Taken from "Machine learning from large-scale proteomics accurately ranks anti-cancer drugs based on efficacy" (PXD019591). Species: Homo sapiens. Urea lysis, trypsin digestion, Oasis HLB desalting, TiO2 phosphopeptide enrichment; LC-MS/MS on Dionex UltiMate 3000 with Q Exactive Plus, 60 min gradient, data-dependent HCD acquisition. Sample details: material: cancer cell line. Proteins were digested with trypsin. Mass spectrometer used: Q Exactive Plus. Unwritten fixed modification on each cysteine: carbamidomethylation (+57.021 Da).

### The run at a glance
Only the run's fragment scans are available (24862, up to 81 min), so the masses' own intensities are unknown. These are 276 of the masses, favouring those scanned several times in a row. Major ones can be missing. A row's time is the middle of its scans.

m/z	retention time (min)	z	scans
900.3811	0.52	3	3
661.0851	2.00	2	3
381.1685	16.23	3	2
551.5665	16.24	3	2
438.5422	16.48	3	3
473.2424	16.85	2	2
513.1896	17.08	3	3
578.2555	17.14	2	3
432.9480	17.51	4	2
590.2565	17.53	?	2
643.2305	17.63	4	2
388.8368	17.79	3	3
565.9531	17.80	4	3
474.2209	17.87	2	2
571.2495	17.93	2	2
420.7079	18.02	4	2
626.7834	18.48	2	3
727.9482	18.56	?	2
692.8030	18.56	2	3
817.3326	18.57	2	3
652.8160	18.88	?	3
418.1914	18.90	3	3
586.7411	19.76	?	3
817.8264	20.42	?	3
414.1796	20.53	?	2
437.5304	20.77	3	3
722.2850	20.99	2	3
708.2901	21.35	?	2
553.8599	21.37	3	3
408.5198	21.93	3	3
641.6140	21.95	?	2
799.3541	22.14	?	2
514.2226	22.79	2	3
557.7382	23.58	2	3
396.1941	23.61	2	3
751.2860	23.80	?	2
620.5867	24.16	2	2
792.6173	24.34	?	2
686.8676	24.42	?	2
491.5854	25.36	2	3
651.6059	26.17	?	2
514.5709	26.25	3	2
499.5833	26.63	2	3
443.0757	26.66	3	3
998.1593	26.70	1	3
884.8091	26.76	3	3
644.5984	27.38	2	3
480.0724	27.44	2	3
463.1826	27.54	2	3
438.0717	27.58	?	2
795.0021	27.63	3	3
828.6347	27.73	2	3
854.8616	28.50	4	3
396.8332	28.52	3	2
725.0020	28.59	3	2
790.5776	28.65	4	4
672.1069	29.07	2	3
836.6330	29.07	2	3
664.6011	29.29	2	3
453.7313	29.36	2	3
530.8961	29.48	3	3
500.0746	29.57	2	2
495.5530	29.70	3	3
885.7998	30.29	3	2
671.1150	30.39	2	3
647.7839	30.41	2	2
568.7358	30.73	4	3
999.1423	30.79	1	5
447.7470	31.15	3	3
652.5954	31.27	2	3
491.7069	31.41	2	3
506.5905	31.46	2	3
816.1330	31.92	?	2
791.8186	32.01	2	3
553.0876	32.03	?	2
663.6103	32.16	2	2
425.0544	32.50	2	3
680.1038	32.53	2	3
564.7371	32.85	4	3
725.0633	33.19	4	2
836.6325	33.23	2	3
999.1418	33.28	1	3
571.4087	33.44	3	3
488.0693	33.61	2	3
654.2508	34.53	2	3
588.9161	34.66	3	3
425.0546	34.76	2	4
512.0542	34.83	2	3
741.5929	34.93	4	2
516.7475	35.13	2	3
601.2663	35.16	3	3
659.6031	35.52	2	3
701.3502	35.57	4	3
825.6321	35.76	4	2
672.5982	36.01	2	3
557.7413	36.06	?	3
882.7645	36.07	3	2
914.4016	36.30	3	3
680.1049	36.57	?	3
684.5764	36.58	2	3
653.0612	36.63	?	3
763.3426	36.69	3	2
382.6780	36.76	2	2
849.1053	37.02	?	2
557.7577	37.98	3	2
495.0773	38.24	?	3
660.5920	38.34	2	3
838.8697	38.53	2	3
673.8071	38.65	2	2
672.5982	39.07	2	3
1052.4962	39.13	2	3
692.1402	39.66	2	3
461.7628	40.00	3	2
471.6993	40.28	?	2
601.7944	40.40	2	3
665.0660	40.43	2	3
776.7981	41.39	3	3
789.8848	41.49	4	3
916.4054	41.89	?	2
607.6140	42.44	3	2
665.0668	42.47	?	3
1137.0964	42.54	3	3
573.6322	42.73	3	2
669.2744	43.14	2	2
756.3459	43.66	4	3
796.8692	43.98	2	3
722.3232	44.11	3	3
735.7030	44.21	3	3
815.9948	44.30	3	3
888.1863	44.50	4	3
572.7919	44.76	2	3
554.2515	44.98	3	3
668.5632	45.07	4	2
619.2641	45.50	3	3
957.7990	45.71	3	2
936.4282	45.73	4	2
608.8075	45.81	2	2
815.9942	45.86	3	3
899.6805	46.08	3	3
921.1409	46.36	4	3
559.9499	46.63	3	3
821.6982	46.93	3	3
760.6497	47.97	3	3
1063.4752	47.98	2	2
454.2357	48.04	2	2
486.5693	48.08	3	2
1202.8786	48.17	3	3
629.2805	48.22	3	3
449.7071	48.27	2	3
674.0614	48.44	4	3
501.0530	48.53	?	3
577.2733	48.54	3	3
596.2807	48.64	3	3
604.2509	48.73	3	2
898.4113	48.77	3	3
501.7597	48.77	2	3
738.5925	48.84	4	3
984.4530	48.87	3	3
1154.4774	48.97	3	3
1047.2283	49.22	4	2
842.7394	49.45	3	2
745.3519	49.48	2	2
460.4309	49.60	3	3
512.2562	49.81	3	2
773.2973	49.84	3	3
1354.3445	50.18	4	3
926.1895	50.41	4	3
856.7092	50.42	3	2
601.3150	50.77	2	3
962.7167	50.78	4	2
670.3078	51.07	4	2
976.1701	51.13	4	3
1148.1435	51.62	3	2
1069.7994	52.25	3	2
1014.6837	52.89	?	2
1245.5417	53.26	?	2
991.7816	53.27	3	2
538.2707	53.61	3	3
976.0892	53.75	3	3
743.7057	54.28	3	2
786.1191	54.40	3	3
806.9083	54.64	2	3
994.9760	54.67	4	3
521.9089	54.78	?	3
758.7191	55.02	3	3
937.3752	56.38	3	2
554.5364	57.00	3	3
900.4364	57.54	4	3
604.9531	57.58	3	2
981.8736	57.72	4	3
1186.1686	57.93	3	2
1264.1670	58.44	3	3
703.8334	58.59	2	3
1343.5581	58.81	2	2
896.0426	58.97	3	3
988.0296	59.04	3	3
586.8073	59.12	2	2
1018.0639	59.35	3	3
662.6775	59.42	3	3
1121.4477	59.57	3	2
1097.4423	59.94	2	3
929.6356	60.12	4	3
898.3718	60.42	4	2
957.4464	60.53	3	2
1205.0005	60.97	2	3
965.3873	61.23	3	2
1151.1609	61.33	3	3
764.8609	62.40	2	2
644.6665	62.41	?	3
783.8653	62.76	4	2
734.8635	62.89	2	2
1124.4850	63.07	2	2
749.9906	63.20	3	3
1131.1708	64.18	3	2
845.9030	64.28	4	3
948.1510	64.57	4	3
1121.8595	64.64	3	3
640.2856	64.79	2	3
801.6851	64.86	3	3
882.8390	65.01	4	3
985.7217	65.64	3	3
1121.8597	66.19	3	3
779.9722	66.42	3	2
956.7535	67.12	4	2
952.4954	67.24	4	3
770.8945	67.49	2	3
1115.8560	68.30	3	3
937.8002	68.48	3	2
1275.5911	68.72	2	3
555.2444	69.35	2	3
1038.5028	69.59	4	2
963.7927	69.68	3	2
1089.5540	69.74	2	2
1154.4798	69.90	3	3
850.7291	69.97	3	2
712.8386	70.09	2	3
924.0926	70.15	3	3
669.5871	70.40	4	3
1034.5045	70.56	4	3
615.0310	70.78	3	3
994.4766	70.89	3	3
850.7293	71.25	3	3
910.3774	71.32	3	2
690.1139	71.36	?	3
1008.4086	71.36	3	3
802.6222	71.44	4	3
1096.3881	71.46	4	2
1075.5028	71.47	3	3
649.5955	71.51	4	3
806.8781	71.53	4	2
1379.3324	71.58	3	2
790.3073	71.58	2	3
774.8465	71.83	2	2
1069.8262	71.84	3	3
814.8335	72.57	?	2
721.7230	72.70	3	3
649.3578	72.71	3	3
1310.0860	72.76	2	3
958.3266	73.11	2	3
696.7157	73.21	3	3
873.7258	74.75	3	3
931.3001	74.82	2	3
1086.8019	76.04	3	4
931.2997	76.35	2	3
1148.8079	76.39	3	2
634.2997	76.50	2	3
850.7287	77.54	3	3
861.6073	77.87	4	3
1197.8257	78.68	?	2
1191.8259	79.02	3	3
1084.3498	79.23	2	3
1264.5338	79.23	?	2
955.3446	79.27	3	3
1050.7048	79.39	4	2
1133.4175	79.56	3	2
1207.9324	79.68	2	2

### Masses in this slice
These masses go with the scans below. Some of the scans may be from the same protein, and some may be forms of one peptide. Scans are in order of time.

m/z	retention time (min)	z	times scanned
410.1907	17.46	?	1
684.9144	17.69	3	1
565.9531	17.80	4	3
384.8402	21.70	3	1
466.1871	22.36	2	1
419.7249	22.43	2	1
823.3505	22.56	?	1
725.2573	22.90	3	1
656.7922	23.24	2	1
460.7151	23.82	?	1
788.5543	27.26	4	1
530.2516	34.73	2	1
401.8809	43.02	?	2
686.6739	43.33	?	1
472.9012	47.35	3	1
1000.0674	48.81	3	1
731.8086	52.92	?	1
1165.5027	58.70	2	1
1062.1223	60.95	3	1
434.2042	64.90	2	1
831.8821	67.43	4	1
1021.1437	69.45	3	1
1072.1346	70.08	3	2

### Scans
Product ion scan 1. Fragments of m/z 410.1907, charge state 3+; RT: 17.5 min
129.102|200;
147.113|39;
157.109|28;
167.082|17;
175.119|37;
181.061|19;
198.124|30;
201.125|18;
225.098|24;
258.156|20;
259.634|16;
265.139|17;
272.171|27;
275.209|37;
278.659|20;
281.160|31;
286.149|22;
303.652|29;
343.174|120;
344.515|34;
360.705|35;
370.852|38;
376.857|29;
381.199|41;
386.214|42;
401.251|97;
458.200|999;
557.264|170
Fragment ions: 458.20 -> b(4) | 129.10 -> y(1)-H2O | 557.26 -> b(5) | 343.17 -> b(3) | 147.11 -> y(1) | 275.21 -> y(2)
Shortlist:
1. RGEDVETS(ph)KK | 50%
2. RGEDVET(ph)SKK | 45%
From: Endothelial differentiation-related factor 1 (EDF1, O60869)

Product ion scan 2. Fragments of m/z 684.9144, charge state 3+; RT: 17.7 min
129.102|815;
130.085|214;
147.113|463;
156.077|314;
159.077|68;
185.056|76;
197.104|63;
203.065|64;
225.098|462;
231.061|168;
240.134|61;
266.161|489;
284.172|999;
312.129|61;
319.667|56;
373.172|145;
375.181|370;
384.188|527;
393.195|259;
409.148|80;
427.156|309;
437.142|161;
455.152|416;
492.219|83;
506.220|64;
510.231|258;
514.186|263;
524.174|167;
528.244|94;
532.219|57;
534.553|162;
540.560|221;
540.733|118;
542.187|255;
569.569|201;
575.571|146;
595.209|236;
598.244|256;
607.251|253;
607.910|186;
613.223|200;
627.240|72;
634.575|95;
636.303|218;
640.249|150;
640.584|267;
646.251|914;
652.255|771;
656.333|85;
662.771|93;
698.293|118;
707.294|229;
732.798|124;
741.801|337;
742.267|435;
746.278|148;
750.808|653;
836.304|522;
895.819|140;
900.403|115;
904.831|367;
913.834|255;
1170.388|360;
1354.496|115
Fragment ions: 284.17 -> y(2) | 129.10 -> y(1)-H2O | 652.26 -> precursor-H3PO4(3+) | 750.81 -> y(13)-H3PO4(2+) | 384.19 -> y(6)-H2O(2+) | 836.30 -> b(15)-H3PO4(2+) | 266.16 -> y(2)-H2O | 147.11 -> y(1) | 225.10 -> internal SH | 742.27 -> b(7) | 455.15 -> b(4) | 904.83 -> b(16)-H3PO4(2+) | 1170.39 -> b(11)-H3PO4 | 427.16 -> a(4) | 514.19 -> a(5) | 393.20 -> y(6)(2+) | 510.23 -> y(4)-H2O | 542.19 -> b(5) | 607.25 -> y(10)-H3PO4(2+) | 595.21 -> b(6)-H2O | 707.29 -> y(12)-H3PO4(2+) | 130.09 -> y(1)-NH3 | 613.22 -> b(6) | 231.06 -> b(2) | 524.17 -> b(5)-H2O | 437.14 -> b(4)-H2O | 373.17 -> internal DEK | 900.40 -> y(7) | 528.24 -> y(4) | 656.33 -> y(5) | 159.08 -> internal SA | 203.07 -> a(2) | 506.22 -> y(8)-H2O(2+) | 197.10 -> internal SH-CO | 312.13 -> internal SHS | 319.67 -> y(5)-H2O(2+)
Shortlist:
1. DDSHSAEDS(ph)EDEKEDHK | 99%
From: Nuclear ubiquitous casein and cyclin-dependent kinase substrate 1 (NUCKS1, Q9H1E3)

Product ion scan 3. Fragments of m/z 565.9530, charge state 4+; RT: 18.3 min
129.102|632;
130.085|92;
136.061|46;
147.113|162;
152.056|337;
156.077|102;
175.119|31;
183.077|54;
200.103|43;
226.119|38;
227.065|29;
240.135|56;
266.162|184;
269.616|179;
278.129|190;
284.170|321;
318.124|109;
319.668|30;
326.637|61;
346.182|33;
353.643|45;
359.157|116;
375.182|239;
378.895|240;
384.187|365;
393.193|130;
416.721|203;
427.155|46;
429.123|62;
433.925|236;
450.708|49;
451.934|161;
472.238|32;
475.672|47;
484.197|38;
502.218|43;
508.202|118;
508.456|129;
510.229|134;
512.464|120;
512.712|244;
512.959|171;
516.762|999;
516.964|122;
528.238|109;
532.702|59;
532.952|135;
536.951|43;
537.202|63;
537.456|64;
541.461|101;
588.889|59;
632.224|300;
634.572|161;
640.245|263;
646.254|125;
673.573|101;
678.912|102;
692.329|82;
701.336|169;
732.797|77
Fragment ions: 129.10 -> y(1)-H2O | 384.19 -> y(6)-H2O(2+) | 284.17 -> y(2) | 266.16 -> y(2)-H2O | 147.11 -> y(1) | 510.23 -> y(4)-H2O | 393.19 -> y(6)(2+) | 359.16 -> b(3) | 528.24 -> y(4) | 541.46 -> precursor-H3PO4(4+) | 130.09 -> y(1)-NH3 | 326.64 -> b(6)-H3PO4(2+) | 450.71 -> y(7)(2+) | 475.67 -> b(8)(2+) | 200.10 -> y(3)(2+) | 502.22 -> internal EDEK | 226.12 -> b(2)-H2O | 484.20 -> b(9)-H3PO4(2+) | 319.67 -> y(5)-H2O(2+)
Shortlist:
1. KDDSHS(ph)AEDS(ph)EDEKEDHK | 50%
2. KDDS(ph)HSAEDS(ph)EDEKEDHK | 45%
From: Nuclear ubiquitous casein and cyclin-dependent kinase substrate 1 (NUCKS1, Q9H1E3)

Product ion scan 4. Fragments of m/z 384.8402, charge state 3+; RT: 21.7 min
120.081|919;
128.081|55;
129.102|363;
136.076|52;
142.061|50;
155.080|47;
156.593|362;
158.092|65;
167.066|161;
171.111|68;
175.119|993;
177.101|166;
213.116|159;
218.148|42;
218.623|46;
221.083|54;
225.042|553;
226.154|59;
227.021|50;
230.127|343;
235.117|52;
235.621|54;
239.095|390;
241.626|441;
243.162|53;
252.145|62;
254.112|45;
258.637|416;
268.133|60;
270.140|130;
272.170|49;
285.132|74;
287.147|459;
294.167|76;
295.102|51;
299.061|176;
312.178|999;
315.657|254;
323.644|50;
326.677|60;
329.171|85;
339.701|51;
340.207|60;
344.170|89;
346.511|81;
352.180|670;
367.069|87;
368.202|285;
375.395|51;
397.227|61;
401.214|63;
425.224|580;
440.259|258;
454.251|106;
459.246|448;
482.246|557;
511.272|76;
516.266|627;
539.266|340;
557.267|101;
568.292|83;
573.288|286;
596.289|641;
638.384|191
Fragment ions: 312.18 -> y(2) | 175.12 -> y(1) | 120.08 -> F immonium | 287.15 -> y(4)(2+) | 459.25 -> y(3) | 156.59 -> y(2)(2+) | 230.13 -> y(3)(2+) | 573.29 -> y(4) | 294.17 -> y(2)-H2O | 158.09 -> y(1)-NH3
Shortlist:
1. SEEFSNFHR | 90%
From: UDP-glucose:glycoprotein glucosyltransferase 1 (UGGT1, Q9NYU2)

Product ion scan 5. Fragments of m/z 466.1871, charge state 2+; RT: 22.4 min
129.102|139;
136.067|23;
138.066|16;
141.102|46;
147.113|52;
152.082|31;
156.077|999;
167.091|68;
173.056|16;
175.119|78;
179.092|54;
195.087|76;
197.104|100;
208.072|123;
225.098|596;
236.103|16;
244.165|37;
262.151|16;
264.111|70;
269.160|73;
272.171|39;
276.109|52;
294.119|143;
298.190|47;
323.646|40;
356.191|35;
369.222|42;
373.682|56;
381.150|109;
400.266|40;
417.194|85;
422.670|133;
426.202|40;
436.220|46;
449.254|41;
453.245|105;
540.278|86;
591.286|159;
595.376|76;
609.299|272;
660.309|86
Fragment ions: 156.08 -> y(1) | 225.10 -> b(2) | 609.30 -> y(6)-H3PO4 | 294.12 -> b(3)-H3PO4 | 422.67 -> y(7)(2+) | 381.15 -> b(4)-H3PO4 | 453.25 -> y(4) | 197.10 -> a(2) | 540.28 -> y(5) | 417.19 -> precursor-H3PO4(2+) | 269.16 -> y(2) | 373.68 -> y(7)-H3PO4(2+) | 356.19 -> y(3) | 138.07 -> y(1)-H2O
Shortlist:
1. SHS(ph)SPSLH | 90%
2. SHSS(ph)PSLH | 5%
From: PH and SEC7 domain-containing protein 4 (PSD4, Q8NDX1) (or a close relative)

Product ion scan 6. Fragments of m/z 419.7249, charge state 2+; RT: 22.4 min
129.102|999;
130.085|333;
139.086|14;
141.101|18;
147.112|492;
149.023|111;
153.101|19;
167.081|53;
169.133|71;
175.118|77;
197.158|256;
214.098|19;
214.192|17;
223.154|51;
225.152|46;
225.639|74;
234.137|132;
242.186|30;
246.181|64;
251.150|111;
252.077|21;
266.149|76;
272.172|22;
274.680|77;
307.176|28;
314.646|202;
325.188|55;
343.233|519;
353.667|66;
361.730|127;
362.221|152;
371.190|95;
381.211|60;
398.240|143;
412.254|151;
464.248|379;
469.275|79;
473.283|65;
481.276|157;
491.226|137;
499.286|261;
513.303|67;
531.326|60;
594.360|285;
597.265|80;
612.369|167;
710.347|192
Fragment ions: 129.10 -> y(1)-H2O | 343.23 -> y(3) | 147.11 -> y(1) | 130.09 -> y(1)-NH3 | 594.36 -> b(6)-H3PO4 | 499.29 -> y(5)-H3PO4 | 710.35 -> y(6) | 612.37 -> y(6)-H3PO4 | 412.25 -> y(4)-H3PO4 | 398.24 -> b(4)-H3PO4 | 597.27 -> y(5) | 246.18 -> y(2) | 242.19 -> b(2) | 214.19 -> a(2)
Shortlist:
1. KLSS(ph)PVK | 95%
From: DNA (cytosine-5)-methyltransferase 1 (DNMT1, P26358)

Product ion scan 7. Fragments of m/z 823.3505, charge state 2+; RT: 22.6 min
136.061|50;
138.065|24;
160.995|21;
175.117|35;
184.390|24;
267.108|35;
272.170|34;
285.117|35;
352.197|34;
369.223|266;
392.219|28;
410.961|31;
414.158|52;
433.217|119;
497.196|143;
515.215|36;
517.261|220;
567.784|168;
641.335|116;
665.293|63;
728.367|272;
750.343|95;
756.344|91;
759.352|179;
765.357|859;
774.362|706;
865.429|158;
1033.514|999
Fragment ions: 1033.51 -> y(10) | 774.36 -> precursor-H3PO4(2+) | 728.37 -> y(7) | 369.22 -> y(3) | 517.26 -> y(10)(2+) | 567.78 -> y(11)(2+) | 865.43 -> y(8) | 433.22 -> y(8)(2+) | 641.34 -> y(6) | 414.16 -> b(4)-H3PO4 | 175.12 -> y(1) | 285.12 -> b(3)-H3PO4 | 352.20 -> y(3)-NH3 | 272.17 -> y(2)
Shortlist:
1. S(ph)SQETPAHSSGQPPR | 55%
2. SS(ph)QETPAHSSGQPPR | 40%
From: SWI/SNF-related matrix-associated actin-dependent regulator of chromatin subfamily A-like protein 1 (SMARCAL1, Q9NZC9)

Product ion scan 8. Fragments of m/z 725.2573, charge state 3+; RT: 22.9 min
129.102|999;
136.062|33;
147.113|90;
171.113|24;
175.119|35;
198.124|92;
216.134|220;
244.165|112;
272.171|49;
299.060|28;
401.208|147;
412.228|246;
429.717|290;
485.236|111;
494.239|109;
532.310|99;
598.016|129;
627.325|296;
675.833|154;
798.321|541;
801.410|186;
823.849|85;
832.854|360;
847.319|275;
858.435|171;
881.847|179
Fragment ions: 129.10 -> y(1)-H2O | 429.72 -> y(8)(2+) | 216.13 -> b(2) | 801.41 -> y(7) | 858.44 -> y(8) | 401.21 -> y(7)(2+) | 485.24 -> y(9)-H2O(2+) | 494.24 -> y(9)(2+) | 532.31 -> y(4) | 198.12 -> b(2)-H2O | 147.11 -> y(1)
Shortlist:
1. SKPS(ph)S(ph)S(ph)EEDEGPGDKQEK | 45%
2. S(ph)KPS(ph)S(ph)SEEDEGPGDKQEK | 15%
3. S(ph)KPS(ph)SS(ph)EEDEGPGDKQEK | 15%
4. S(ph)KPSS(ph)S(ph)EEDEGPGDKQEK | 10%
5. something unlisted | 15%
From: DNA repair protein complementing XP-C cells (XPC, Q01831)

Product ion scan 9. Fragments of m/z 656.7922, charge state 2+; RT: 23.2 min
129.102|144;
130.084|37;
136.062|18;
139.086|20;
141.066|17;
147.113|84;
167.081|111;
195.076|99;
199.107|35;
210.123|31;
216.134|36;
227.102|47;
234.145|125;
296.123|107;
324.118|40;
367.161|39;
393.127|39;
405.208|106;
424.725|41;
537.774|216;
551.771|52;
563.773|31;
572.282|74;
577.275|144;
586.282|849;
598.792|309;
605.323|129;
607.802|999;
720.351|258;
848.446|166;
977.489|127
Fragment ions: 607.80 -> precursor-H3PO4(2+) | 720.35 -> y(7) | 537.77 -> y(10)(2+) | 848.45 -> y(8) | 129.10 -> y(1)-H2O | 605.32 -> y(6) | 977.49 -> y(9) | 234.15 -> y(2) | 405.21 -> y(4) | 147.11 -> y(1) | 572.28 -> y(11)-H3PO4(2+) | 227.10 -> internal PE | 424.73 -> y(8)(2+) | 367.16 -> b(4)-H3PO4 | 130.08 -> y(1)-NH3 | 216.13 -> y(2)-H2O | 199.11 -> internal PE-CO | 141.07 -> b(2)-H3PO4
Shortlist:
1. AS(ph)PEKDSLGNSK | 99%
From: Homeobox protein Hox-A10 (HOXA10, P31260)

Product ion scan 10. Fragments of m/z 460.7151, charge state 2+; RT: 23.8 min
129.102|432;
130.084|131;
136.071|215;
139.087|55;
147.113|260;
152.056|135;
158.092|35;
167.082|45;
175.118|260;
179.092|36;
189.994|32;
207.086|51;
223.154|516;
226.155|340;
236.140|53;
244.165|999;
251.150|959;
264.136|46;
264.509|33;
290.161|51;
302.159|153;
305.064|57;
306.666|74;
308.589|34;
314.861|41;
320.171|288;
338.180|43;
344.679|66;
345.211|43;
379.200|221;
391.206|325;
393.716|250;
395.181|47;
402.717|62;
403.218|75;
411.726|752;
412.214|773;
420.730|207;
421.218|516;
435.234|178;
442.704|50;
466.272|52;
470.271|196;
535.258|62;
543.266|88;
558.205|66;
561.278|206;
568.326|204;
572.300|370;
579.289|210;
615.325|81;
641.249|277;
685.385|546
Fragment ions: 244.17 -> y(2) | 251.15 -> b(2) | 411.73 -> precursor-H3PO4(2+) | 685.39 -> y(7)-H3PO4 | 223.15 -> a(2) | 129.10 -> y(1)-H2O | 572.30 -> y(6)-H3PO4 | 226.16 -> y(2)-H2O | 391.21 -> b(4)-H2O | 320.17 -> b(3)-H2O | 147.11 -> y(1) | 579.29 -> b(6)-H3PO4 | 130.08 -> y(1)-NH3 | 558.21 -> b(5)-H2O | 338.18 -> b(3) | 345.21 -> y(3)
Shortlist:
1. HLSAS(ph)TPK | 55%
2. HLS(ph)ASTPK | 40%
From: Protein capicua homolog (CIC, Q96RK0)

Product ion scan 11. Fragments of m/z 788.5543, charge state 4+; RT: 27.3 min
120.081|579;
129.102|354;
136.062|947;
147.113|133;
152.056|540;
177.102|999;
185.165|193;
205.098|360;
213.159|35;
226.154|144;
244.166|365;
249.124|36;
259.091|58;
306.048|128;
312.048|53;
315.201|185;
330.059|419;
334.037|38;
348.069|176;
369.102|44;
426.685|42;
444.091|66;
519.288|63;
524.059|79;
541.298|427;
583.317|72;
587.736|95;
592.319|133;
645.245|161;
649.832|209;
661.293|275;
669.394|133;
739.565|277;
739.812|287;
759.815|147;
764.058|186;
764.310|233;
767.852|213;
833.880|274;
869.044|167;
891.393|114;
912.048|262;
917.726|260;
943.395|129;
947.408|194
Fragment ions: 177.10 -> a(2) | 120.08 -> F immonium | 541.30 -> y(5) | 244.17 -> y(2) | 205.10 -> b(2) | 129.10 -> y(1)-H2O | 764.31 -> precursor-H3PO4(4+) 13C | 649.83 -> y(11)(2+) | 764.06 -> precursor-H3PO4(4+) | 315.20 -> y(3) | 645.25 -> b(11)(2+) | 226.15 -> y(2)-H2O | 669.39 -> y(6) | 147.11 -> y(1) | 592.32 -> y(10)(2+) | 587.74 -> b(10)(2+) | 583.32 -> y(10)-H2O(2+) | 519.29 -> y(9)-NH3(2+)
Shortlist:
1. GFEEEHKDSDDDS(ph)S(ph)DDEQEKKPEAPK | 70%
2. GFEEEHKDS(ph)DDDS(ph)SDDEQEKKPEAPK | 10%
3. GFEEEHKDS(ph)DDDSS(ph)DDEQEKKPEAPK | 5%
From: Splicing factor 3B subunit 2 (SF3B2, Q13435)

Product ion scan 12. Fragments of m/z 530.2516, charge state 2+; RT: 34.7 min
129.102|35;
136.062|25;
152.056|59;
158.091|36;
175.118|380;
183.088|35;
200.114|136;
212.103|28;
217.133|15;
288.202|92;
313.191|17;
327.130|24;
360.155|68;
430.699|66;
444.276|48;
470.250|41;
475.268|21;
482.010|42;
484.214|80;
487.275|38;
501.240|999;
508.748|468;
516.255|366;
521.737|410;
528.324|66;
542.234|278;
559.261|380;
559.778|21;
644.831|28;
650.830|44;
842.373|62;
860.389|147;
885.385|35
Fragment ions: 501.24 -> y(4) | 521.74 -> precursor-NH3(2+) | 175.12 -> y(1) | 559.26 -> b(4) | 542.23 -> b(4)-NH3 | 860.39 -> y(7) | 200.11 -> b(1) | 484.21 -> y(4)-NH3 | 360.16 -> internal PFD | 430.70 -> y(7)(2+) | 842.37 -> y(7)-H2O | 158.09 -> y(1)-NH3 | 885.39 -> b(7) | 212.10 -> internal PN | 327.13 -> internal DPN
Shortlist:
1. (carb)-RPFDPNDR | 40%
2. something unlisted | 60%
From: Serine/arginine-rich splicing factor 7 (SRSF7, Q16629), if the peptide is right

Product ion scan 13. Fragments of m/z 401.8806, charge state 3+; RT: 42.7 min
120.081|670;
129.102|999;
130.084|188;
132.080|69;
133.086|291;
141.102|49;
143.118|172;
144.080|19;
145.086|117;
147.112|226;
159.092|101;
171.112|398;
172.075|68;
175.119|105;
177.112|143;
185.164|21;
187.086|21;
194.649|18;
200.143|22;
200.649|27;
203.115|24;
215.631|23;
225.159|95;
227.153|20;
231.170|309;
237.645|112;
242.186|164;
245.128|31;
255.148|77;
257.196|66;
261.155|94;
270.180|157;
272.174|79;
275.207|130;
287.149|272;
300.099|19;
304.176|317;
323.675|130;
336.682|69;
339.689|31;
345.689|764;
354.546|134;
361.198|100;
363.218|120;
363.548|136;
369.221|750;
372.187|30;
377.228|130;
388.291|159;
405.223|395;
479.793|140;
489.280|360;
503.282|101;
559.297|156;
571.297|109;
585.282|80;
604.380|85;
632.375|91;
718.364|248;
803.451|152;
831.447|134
Fragment ions: 129.10 -> y(1)-H2O | 369.22 -> precursor-H3PO4(3+) | 120.08 -> F immonium | 405.22 -> b(3) | 304.18 -> b(2) | 287.15 -> b(2)-NH3 | 718.36 -> b(6)-H3PO4 | 147.11 -> y(1) | 130.08 -> y(1)-NH3 | 388.29 -> y(3) | 479.79 -> y(8)-H3PO4(2+) | 831.45 -> b(7)-H3PO4 | 377.23 -> a(3) | 275.21 -> y(2) | 571.30 -> b(5)-H3PO4 | 604.38 -> y(5)-H3PO4 | 257.20 -> y(2)-H2O | 203.12 -> b(3)(2+) | 144.08 -> b(2)-NH3(2+) | 194.65 -> y(3)(2+)
Shortlist:
1. FRTPS(ph)FLKK | 95%
From: Alpha-adducin (ADD1, P35611) (or a close relative)

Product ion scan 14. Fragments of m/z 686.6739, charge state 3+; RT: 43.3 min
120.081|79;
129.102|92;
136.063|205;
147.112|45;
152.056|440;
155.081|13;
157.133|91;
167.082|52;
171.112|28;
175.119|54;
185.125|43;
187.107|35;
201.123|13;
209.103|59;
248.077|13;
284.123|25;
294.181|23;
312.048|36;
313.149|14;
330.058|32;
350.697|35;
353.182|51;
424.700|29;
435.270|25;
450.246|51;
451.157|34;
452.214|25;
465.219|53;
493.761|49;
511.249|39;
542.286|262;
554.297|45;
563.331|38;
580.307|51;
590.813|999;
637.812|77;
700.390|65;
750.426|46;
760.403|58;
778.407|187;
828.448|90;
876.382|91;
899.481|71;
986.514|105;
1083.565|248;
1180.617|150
Fragment ions: 590.81 -> y(10)(2+) | 542.29 -> y(9)(2+) | 1083.57 -> y(9) | 1180.62 -> y(10) | 986.51 -> y(8) | 175.12 -> y(1) | 353.18 -> internal TGPP | 493.76 -> y(8)(2+) | 187.11 -> b(2) | 171.11 -> internal LG | 294.18 -> internal PPV | 155.08 -> internal GP
Shortlist:
1. SVLGPVS(ph)TGPPPVNKPEM(ox)R | 70%
2. S(ph)VLGPVSTGPPPVNKPEM(ox)R | 10%
3. SVLGPVST(ph)GPPPVNKPEM(ox)R | 10%
From: Protein FAM90A27P (FAM90A27P, A6NNH2)

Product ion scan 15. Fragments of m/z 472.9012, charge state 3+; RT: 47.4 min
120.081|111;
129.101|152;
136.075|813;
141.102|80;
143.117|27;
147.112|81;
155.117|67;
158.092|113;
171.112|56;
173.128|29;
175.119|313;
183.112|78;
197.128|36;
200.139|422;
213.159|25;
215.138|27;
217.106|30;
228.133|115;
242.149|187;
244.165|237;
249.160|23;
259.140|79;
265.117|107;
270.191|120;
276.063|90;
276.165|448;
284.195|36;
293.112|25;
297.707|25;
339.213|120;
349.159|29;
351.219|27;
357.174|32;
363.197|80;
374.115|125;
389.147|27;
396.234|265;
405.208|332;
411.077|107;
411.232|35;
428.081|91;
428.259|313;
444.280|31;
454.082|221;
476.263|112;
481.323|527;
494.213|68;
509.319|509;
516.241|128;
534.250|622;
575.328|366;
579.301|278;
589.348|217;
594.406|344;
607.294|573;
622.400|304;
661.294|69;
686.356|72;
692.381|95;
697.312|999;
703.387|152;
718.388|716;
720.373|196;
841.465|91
Fragment ions: 697.31 -> y(5) | 136.08 -> Y immonium | 534.25 -> y(4) | 607.29 -> b(5) | 509.32 -> b(5)-H3PO4 | 276.17 -> y(2) | 405.21 -> y(3) | 175.12 -> y(1) | 622.40 -> b(6)-H3PO4 | 579.30 -> a(5) | 396.23 -> b(4)-H3PO4 | 720.37 -> b(6) | 516.24 -> y(4)-H2O | 339.21 -> b(3)-H3PO4 | 270.19 -> b(2) | 158.09 -> y(1)-NH3 | 265.12 -> internal YE-CO | 692.38 -> a(6) | 259.14 -> y(2)-NH3 | 494.21 -> b(4) | 171.11 -> internal GL | 284.20 -> internal GLI | 349.16 -> y(5)(2+) | 143.12 -> internal GL-CO | 293.11 -> internal YE
Shortlist:
1. RIS(ph)GLIYEETR | 99%
From: Histone H4 (H4C1, P62805)

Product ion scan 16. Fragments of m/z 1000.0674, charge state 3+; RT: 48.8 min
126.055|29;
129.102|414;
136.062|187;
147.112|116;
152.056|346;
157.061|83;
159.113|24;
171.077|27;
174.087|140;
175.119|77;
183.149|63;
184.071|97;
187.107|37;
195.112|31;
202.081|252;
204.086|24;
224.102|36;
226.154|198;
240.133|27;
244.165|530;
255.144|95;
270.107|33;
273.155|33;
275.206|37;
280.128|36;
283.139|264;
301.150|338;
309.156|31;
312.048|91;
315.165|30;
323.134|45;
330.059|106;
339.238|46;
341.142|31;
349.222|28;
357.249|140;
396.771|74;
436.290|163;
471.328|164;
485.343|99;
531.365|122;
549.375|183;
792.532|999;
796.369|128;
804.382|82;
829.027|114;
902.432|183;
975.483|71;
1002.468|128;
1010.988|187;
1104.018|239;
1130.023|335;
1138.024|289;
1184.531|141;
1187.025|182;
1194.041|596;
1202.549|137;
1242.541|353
Fragment ions: 792.53 -> y(7) | 244.17 -> y(2) | 129.10 -> y(1)-H2O | 301.15 -> b(3) | 283.14 -> b(3)-H2O | 202.08 -> b(2) | 226.15 -> y(2)-H2O | 549.38 -> internal PPIKL | 436.29 -> internal PPIK | 174.09 -> a(2) | 357.25 -> y(3) | 147.11 -> y(1) | 485.34 -> y(4) | 184.07 -> b(2)-H2O | 396.77 -> y(7)(2+) | 339.24 -> y(3)-H2O | 273.16 -> a(3) | 315.17 -> internal SVQ
Shortlist:
1. NSVQS(ph)GES(ph)DSDEEEES(ph)KEPPIKLPK | 30%
2. NSVQS(ph)GESDS(ph)DEEEES(ph)KEPPIKLPK | 25%
3. NSVQSGES(ph)DS(ph)DEEEES(ph)KEPPIKLPK | 15%
4. NSVQS(ph)GES(ph)DS(ph)DEEEESKEPPIKLPK | 10%
5. something unlisted | 20%
From: E3 ubiquitin-protein ligase MYCBP2 (MYCBP2, O75592)

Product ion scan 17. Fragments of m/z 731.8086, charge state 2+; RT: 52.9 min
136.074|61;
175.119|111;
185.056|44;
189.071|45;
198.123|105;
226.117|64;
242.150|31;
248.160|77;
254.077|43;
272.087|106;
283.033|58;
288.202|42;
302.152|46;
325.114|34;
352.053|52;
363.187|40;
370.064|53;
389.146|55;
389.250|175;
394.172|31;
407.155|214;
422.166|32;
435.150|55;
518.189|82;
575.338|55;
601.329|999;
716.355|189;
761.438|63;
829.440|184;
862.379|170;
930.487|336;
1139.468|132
Fragment ions: 601.33 -> y(5) | 930.49 -> y(8) | 716.36 -> y(6) | 829.44 -> y(7) | 389.25 -> y(3) | 175.12 -> y(1) | 272.09 -> b(3)-H3PO4 | 136.07 -> Y immonium | 283.03 -> b(2) | 435.15 -> b(4)-H3PO4 | 370.06 -> b(3) | 352.05 -> b(3)-H2O | 185.06 -> b(2)-H3PO4 | 288.20 -> y(2)
Shortlist:
1. S(ph)DSYTLDPDTLR | 90%
2. SDS(ph)YTLDPDTLR | 10%
From: E3 ubiquitin-protein ligase MYCBP2 (MYCBP2, O75592)

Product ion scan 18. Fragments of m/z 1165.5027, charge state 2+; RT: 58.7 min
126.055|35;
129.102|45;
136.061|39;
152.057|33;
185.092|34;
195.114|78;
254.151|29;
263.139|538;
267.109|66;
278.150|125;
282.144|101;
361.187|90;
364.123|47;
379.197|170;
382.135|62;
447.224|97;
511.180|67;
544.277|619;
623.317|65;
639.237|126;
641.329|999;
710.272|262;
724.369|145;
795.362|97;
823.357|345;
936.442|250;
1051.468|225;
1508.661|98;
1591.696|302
Fragment ions: 641.33 -> y(6) | 544.28 -> y(5) | 263.14 -> y(2) | 823.36 -> b(7) | 1591.70 -> b(14)-H3PO4 | 710.27 -> b(6) | 936.44 -> b(8) | 1051.47 -> b(9) | 379.20 -> internal PPPS | 724.37 -> y(7)-H3PO4 | 639.24 -> b(5) | 282.14 -> internal PPS | 1508.66 -> b(13) | 795.36 -> a(7) | 447.22 -> y(4) | 195.11 -> internal PP | 511.18 -> b(4) | 267.11 -> b(2) | 623.32 -> y(6)-H2O | 382.14 -> b(3) | 364.12 -> b(3)-H2O | 185.09 -> internal PS
Shortlist:
1. HEDEQALLDQNSQT(ph)PPPSPF | 90%
2. HEDEQALLDQNS(ph)QTPPPSPF | 10%
From: E3 ubiquitin-protein ligase MYCBP2 (MYCBP2, O75592)

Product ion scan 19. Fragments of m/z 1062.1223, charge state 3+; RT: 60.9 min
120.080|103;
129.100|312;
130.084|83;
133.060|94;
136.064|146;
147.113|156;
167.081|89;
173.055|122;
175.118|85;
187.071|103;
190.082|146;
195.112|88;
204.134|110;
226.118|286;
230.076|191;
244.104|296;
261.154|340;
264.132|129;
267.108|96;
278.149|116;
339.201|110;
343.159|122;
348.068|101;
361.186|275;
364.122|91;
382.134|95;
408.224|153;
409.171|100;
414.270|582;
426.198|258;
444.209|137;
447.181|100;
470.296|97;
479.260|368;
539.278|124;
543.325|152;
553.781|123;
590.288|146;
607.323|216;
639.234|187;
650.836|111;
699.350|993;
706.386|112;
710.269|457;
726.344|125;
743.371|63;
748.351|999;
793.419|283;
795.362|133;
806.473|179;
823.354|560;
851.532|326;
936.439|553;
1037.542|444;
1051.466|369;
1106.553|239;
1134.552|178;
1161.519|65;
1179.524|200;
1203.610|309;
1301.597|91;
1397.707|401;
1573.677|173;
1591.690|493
Relative to scan 18, the neutral mass is about 854.35 Da heavier. The peaks in common include that scan's b(2), b(3), b(5), b(6), b(7), b(8) and b(9). Shifted by that mass: scan 18's y(4) to 1301.60 (y(11) here).
Fragment ions: 748.35 -> y(13)(2+) | 823.35 -> b(7) | 936.44 -> b(8) | 1591.69 -> b(14)-H3PO4 | 710.27 -> b(6) | 1037.54 -> y(9) | 1397.71 -> y(13)-H3PO4 | 1051.47 -> b(9) | 479.26 -> y(4) | 261.15 -> y(2) | 129.10 -> y(1)-H2O | 1203.61 -> y(11)-H3PO4 | 793.42 -> y(7) | 1106.55 -> y(10)-H3PO4 | 607.32 -> y(5) | 1179.52 -> b(10) | 639.23 -> b(5) | 147.11 -> y(1) | 408.22 -> y(3) | 590.29 -> y(5)-NH3 | 795.36 -> a(7) | 553.78 -> y(10)-H3PO4(2+) | 706.39 -> y(6) | 650.84 -> y(12)-H3PO4(2+) | 120.08 -> F immonium | 267.11 -> b(2) | 382.13 -> b(3) | 1301.60 -> y(11) | 364.12 -> b(3)-H2O | 195.11 -> internal PP | 130.08 -> y(1)-NH3 | 1161.52 -> b(10)-H2O
Shortlist:
1. HEDEQALLDQNS(ph)QTPPPS(ph)PFSVQAFNK | 85%
2. HEDEQALLDQNSQT(ph)PPPS(ph)PFSVQAFNK | 15%
From: E3 ubiquitin-protein ligase MYCBP2 (MYCBP2, O75592)

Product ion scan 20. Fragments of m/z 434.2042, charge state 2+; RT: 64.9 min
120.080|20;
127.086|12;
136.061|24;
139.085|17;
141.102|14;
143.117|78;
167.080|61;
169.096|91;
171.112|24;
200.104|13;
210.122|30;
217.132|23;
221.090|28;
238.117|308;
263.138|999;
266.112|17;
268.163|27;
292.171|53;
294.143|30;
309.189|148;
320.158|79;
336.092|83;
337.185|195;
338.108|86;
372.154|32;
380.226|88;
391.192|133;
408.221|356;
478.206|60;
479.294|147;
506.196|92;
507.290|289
Fragment ions: 263.14 -> y(2) | 408.22 -> b(5)-H3PO4 | 507.29 -> b(6)-H3PO4 | 337.19 -> b(4)-H3PO4 | 506.20 -> b(5) | 169.10 -> internal PA | 338.11 -> b(3) | 143.12 -> a(2) | 478.21 -> a(5) | 268.16 -> internal PAV | 171.11 -> b(2) | 120.08 -> F immonium | 141.10 -> internal PA-CO
Shortlist:
1. AVS(ph)PAVPF | 99%
From: Protein capicua homolog (CIC, Q96RK0)

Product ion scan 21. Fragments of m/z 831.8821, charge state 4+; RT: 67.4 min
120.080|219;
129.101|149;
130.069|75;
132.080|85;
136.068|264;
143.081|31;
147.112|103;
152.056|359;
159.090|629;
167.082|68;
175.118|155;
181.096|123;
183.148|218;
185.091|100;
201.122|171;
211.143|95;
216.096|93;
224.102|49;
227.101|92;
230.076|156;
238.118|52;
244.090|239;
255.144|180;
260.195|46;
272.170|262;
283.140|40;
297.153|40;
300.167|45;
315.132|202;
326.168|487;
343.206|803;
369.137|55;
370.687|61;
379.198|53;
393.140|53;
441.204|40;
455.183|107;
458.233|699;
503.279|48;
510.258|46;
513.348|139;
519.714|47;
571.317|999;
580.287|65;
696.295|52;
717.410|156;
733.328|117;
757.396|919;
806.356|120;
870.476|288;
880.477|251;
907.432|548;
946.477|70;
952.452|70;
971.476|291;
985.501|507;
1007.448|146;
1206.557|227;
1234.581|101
Fragment ions: 571.32 -> y(5) | 757.40 -> y(6) | 343.21 -> y(3) | 458.23 -> y(4) | 159.09 -> W immonium | 985.50 -> y(8) | 326.17 -> internal PID | 870.48 -> y(7) | 272.17 -> y(2) | 244.09 -> b(2) | 183.15 -> internal PI-CO | 315.13 -> b(3) | 255.14 -> y(2)-NH3 | 175.12 -> y(1) | 455.18 -> b(5)-H3PO4 | 185.09 -> internal PS | 211.14 -> internal PI | 216.10 -> a(2) | 167.08 -> internal PS-H2O | 370.69 -> y(6)-NH3(2+) | 369.14 -> b(4)-NH3 | 379.20 -> y(6)(2+) | 696.30 -> b(8)-H3PO4 | 300.17 -> internal LW | 283.14 -> internal GPGA | 441.20 -> y(4)-NH3 | 143.08 -> internal AA
Shortlist:
1. NEAAS(ph)PGSGGGGGGLGPGAHGYGPSPIDLWLDAPR | 60%
2. NEAASPGSGGGGGGLGPGAHGYGPS(ph)PIDLWLDAPR | 15%
3. NEAASPGS(ph)GGGGGGLGPGAHGYGPSPIDLWLDAPR | 10%
4. something unlisted | 15%
From: Homeobox protein Hox-A10 (HOXA10, P31260)

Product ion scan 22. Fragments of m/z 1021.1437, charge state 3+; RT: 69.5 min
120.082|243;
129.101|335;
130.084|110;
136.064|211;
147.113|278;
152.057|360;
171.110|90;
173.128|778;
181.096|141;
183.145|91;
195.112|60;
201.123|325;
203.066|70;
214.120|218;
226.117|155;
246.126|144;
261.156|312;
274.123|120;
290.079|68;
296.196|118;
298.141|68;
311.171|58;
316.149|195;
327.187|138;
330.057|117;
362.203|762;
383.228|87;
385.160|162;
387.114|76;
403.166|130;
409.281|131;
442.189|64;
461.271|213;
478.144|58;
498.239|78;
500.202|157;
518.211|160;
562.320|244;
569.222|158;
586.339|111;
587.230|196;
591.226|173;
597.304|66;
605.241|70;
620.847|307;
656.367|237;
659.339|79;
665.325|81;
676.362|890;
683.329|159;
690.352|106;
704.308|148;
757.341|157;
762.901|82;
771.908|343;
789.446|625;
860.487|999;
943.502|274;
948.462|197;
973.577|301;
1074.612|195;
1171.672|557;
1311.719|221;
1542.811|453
Fragment ions: nothing assigned
Shortlist: none found

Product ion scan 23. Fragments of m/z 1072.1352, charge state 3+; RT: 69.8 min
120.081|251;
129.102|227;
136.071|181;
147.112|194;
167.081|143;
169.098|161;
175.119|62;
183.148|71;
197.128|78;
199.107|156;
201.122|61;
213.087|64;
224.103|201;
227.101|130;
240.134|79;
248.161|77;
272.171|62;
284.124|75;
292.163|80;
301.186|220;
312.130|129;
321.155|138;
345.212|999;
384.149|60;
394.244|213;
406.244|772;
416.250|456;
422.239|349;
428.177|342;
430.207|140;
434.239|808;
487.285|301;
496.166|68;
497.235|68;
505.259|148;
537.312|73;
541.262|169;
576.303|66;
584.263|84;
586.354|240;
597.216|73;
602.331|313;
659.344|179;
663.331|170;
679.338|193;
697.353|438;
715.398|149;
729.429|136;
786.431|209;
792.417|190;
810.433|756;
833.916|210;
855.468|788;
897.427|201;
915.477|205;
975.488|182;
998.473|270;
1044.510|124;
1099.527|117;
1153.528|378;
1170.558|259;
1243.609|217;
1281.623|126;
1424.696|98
Fragment ions: 345.21 -> y(3) | 434.24 -> b(5)-H3PO4 | 855.47 -> b(10)-H3PO4 | 416.25 -> y(4) | 422.24 -> internal PAGPV | 428.18 -> internal PSQD | 602.33 -> b(7)-H3PO4 | 487.29 -> y(5) | 586.35 -> y(6) | 129.10 -> y(1)-H2O | 786.43 -> y(8) | 915.48 -> y(9) | 224.10 -> b(3)-H3PO4 | 147.11 -> y(1) | 659.34 -> b(8)-H3PO4 | 541.26 -> internal PSQDI | 715.40 -> y(7) | 321.16 -> b(4)-H3PO4 | 1044.51 -> y(10) | 240.13 -> internal AAP | 248.16 -> y(2)
Shortlist:
1. GS(ph)PPLPAGPVPSQDITLS(ph)S(ph)EEEAEVAAPTK | 35%
2. GS(ph)PPLPAGPVPSQDIT(ph)LS(ph)SEEEAEVAAPTK | 20%
3. GS(ph)PPLPAGPVPSQDIT(ph)LSS(ph)EEEAEVAAPTK | 15%
4. GS(ph)PPLPAGPVPS(ph)QDITLS(ph)SEEEAEVAAPTK | 15%
From: Rab-like protein 6 (RABL6, Q3YEC7)

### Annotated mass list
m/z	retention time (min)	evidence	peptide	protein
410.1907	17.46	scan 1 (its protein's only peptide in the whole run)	RGEDVETS(ph)KK (site uncertain)	EDF1 (rests on one peptide)
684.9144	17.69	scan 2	DDSHSAEDS(ph)EDEKEDHK	NUCKS1
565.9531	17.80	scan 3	KDDSHS(ph)AEDS(ph)EDEKEDHK (site uncertain)	NUCKS1
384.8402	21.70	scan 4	SEEFSNFHR	UGGT1
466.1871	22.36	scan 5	SHS(ph)SPSLH (site uncertain)	PSD4 (or a close relative)
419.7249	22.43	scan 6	KLSS(ph)PVK	DNMT1
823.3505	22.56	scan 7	S(ph)SQETPAHSSGQPPR (site uncertain)	SMARCAL1
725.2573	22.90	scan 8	SKPS(ph)S(ph)S(ph)EEDEGPGDKQEK (site uncertain)	XPC
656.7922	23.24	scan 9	AS(ph)PEKDSLGNSK	HOXA10
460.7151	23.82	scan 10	HLSAS(ph)TPK (site uncertain)	CIC
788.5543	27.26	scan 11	GFEEEHKDSDDDS(ph)S(ph)DDEQEKKPEAPK (site uncertain)	SF3B2
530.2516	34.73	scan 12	(carb)-RPFDPNDR (only a guess)	SRSF7, if the peptide is right
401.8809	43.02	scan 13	FRTPS(ph)FLKK	ADD1 (or a close relative)
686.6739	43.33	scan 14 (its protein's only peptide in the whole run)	SVLGPVS(ph)TGPPPVNKPEM(ox)R (site uncertain)	FAM90A27P (rests on one peptide)
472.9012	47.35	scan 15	RIS(ph)GLIYEETR	H4C1
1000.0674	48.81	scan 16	NSVQS(ph)GES(ph)DSDEEEES(ph)KEPPIKLPK (site uncertain)	MYCBP2
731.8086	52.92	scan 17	S(ph)DSYTLDPDTLR (site uncertain)	MYCBP2
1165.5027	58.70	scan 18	HEDEQALLDQNSQT(ph)PPPSPF (site uncertain)	MYCBP2
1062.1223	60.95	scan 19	HEDEQALLDQNS(ph)QTPPPS(ph)PFSVQAFNK (site uncertain)	MYCBP2
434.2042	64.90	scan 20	AVS(ph)PAVPF	CIC
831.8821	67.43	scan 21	NEAAS(ph)PGSGGGGGGLGPGAHGYGPSPIDLWLDAPR (site uncertain)	HOXA10
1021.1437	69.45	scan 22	unassigned	-
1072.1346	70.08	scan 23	GS(ph)PPLPAGPVPSQDITLS(ph)S(ph)EEEAEVAAPTK (site uncertain)	RABL6

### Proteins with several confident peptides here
- Scans 2 and 3: 2 peptides of Nuclear ubiquitous casein and cyclin-dependent kinase substrate 1 (NUCKS1, Q9H1E3). These scans cover residues 70-87 of its 243 residues.
- Scans 9 and 21: 2 peptides of Homeobox protein Hox-A10 (HOXA10, P31260). These scans cover residues 89-123 and 312-323 of its 410 residues.
- Scans 10 and 20: 2 peptides of Protein capicua homolog (CIC, Q96RK0). These scans cover residues 662-669 and 766-773 of its 2517 residues.
- Scans 16, 17, 18 and 19: 4 peptides of E3 ubiquitin-protein ligase MYCBP2 (MYCBP2, O75592). These scans cover residues 174-198, 2670-2696 and 2871-2882 of its 4678 residues.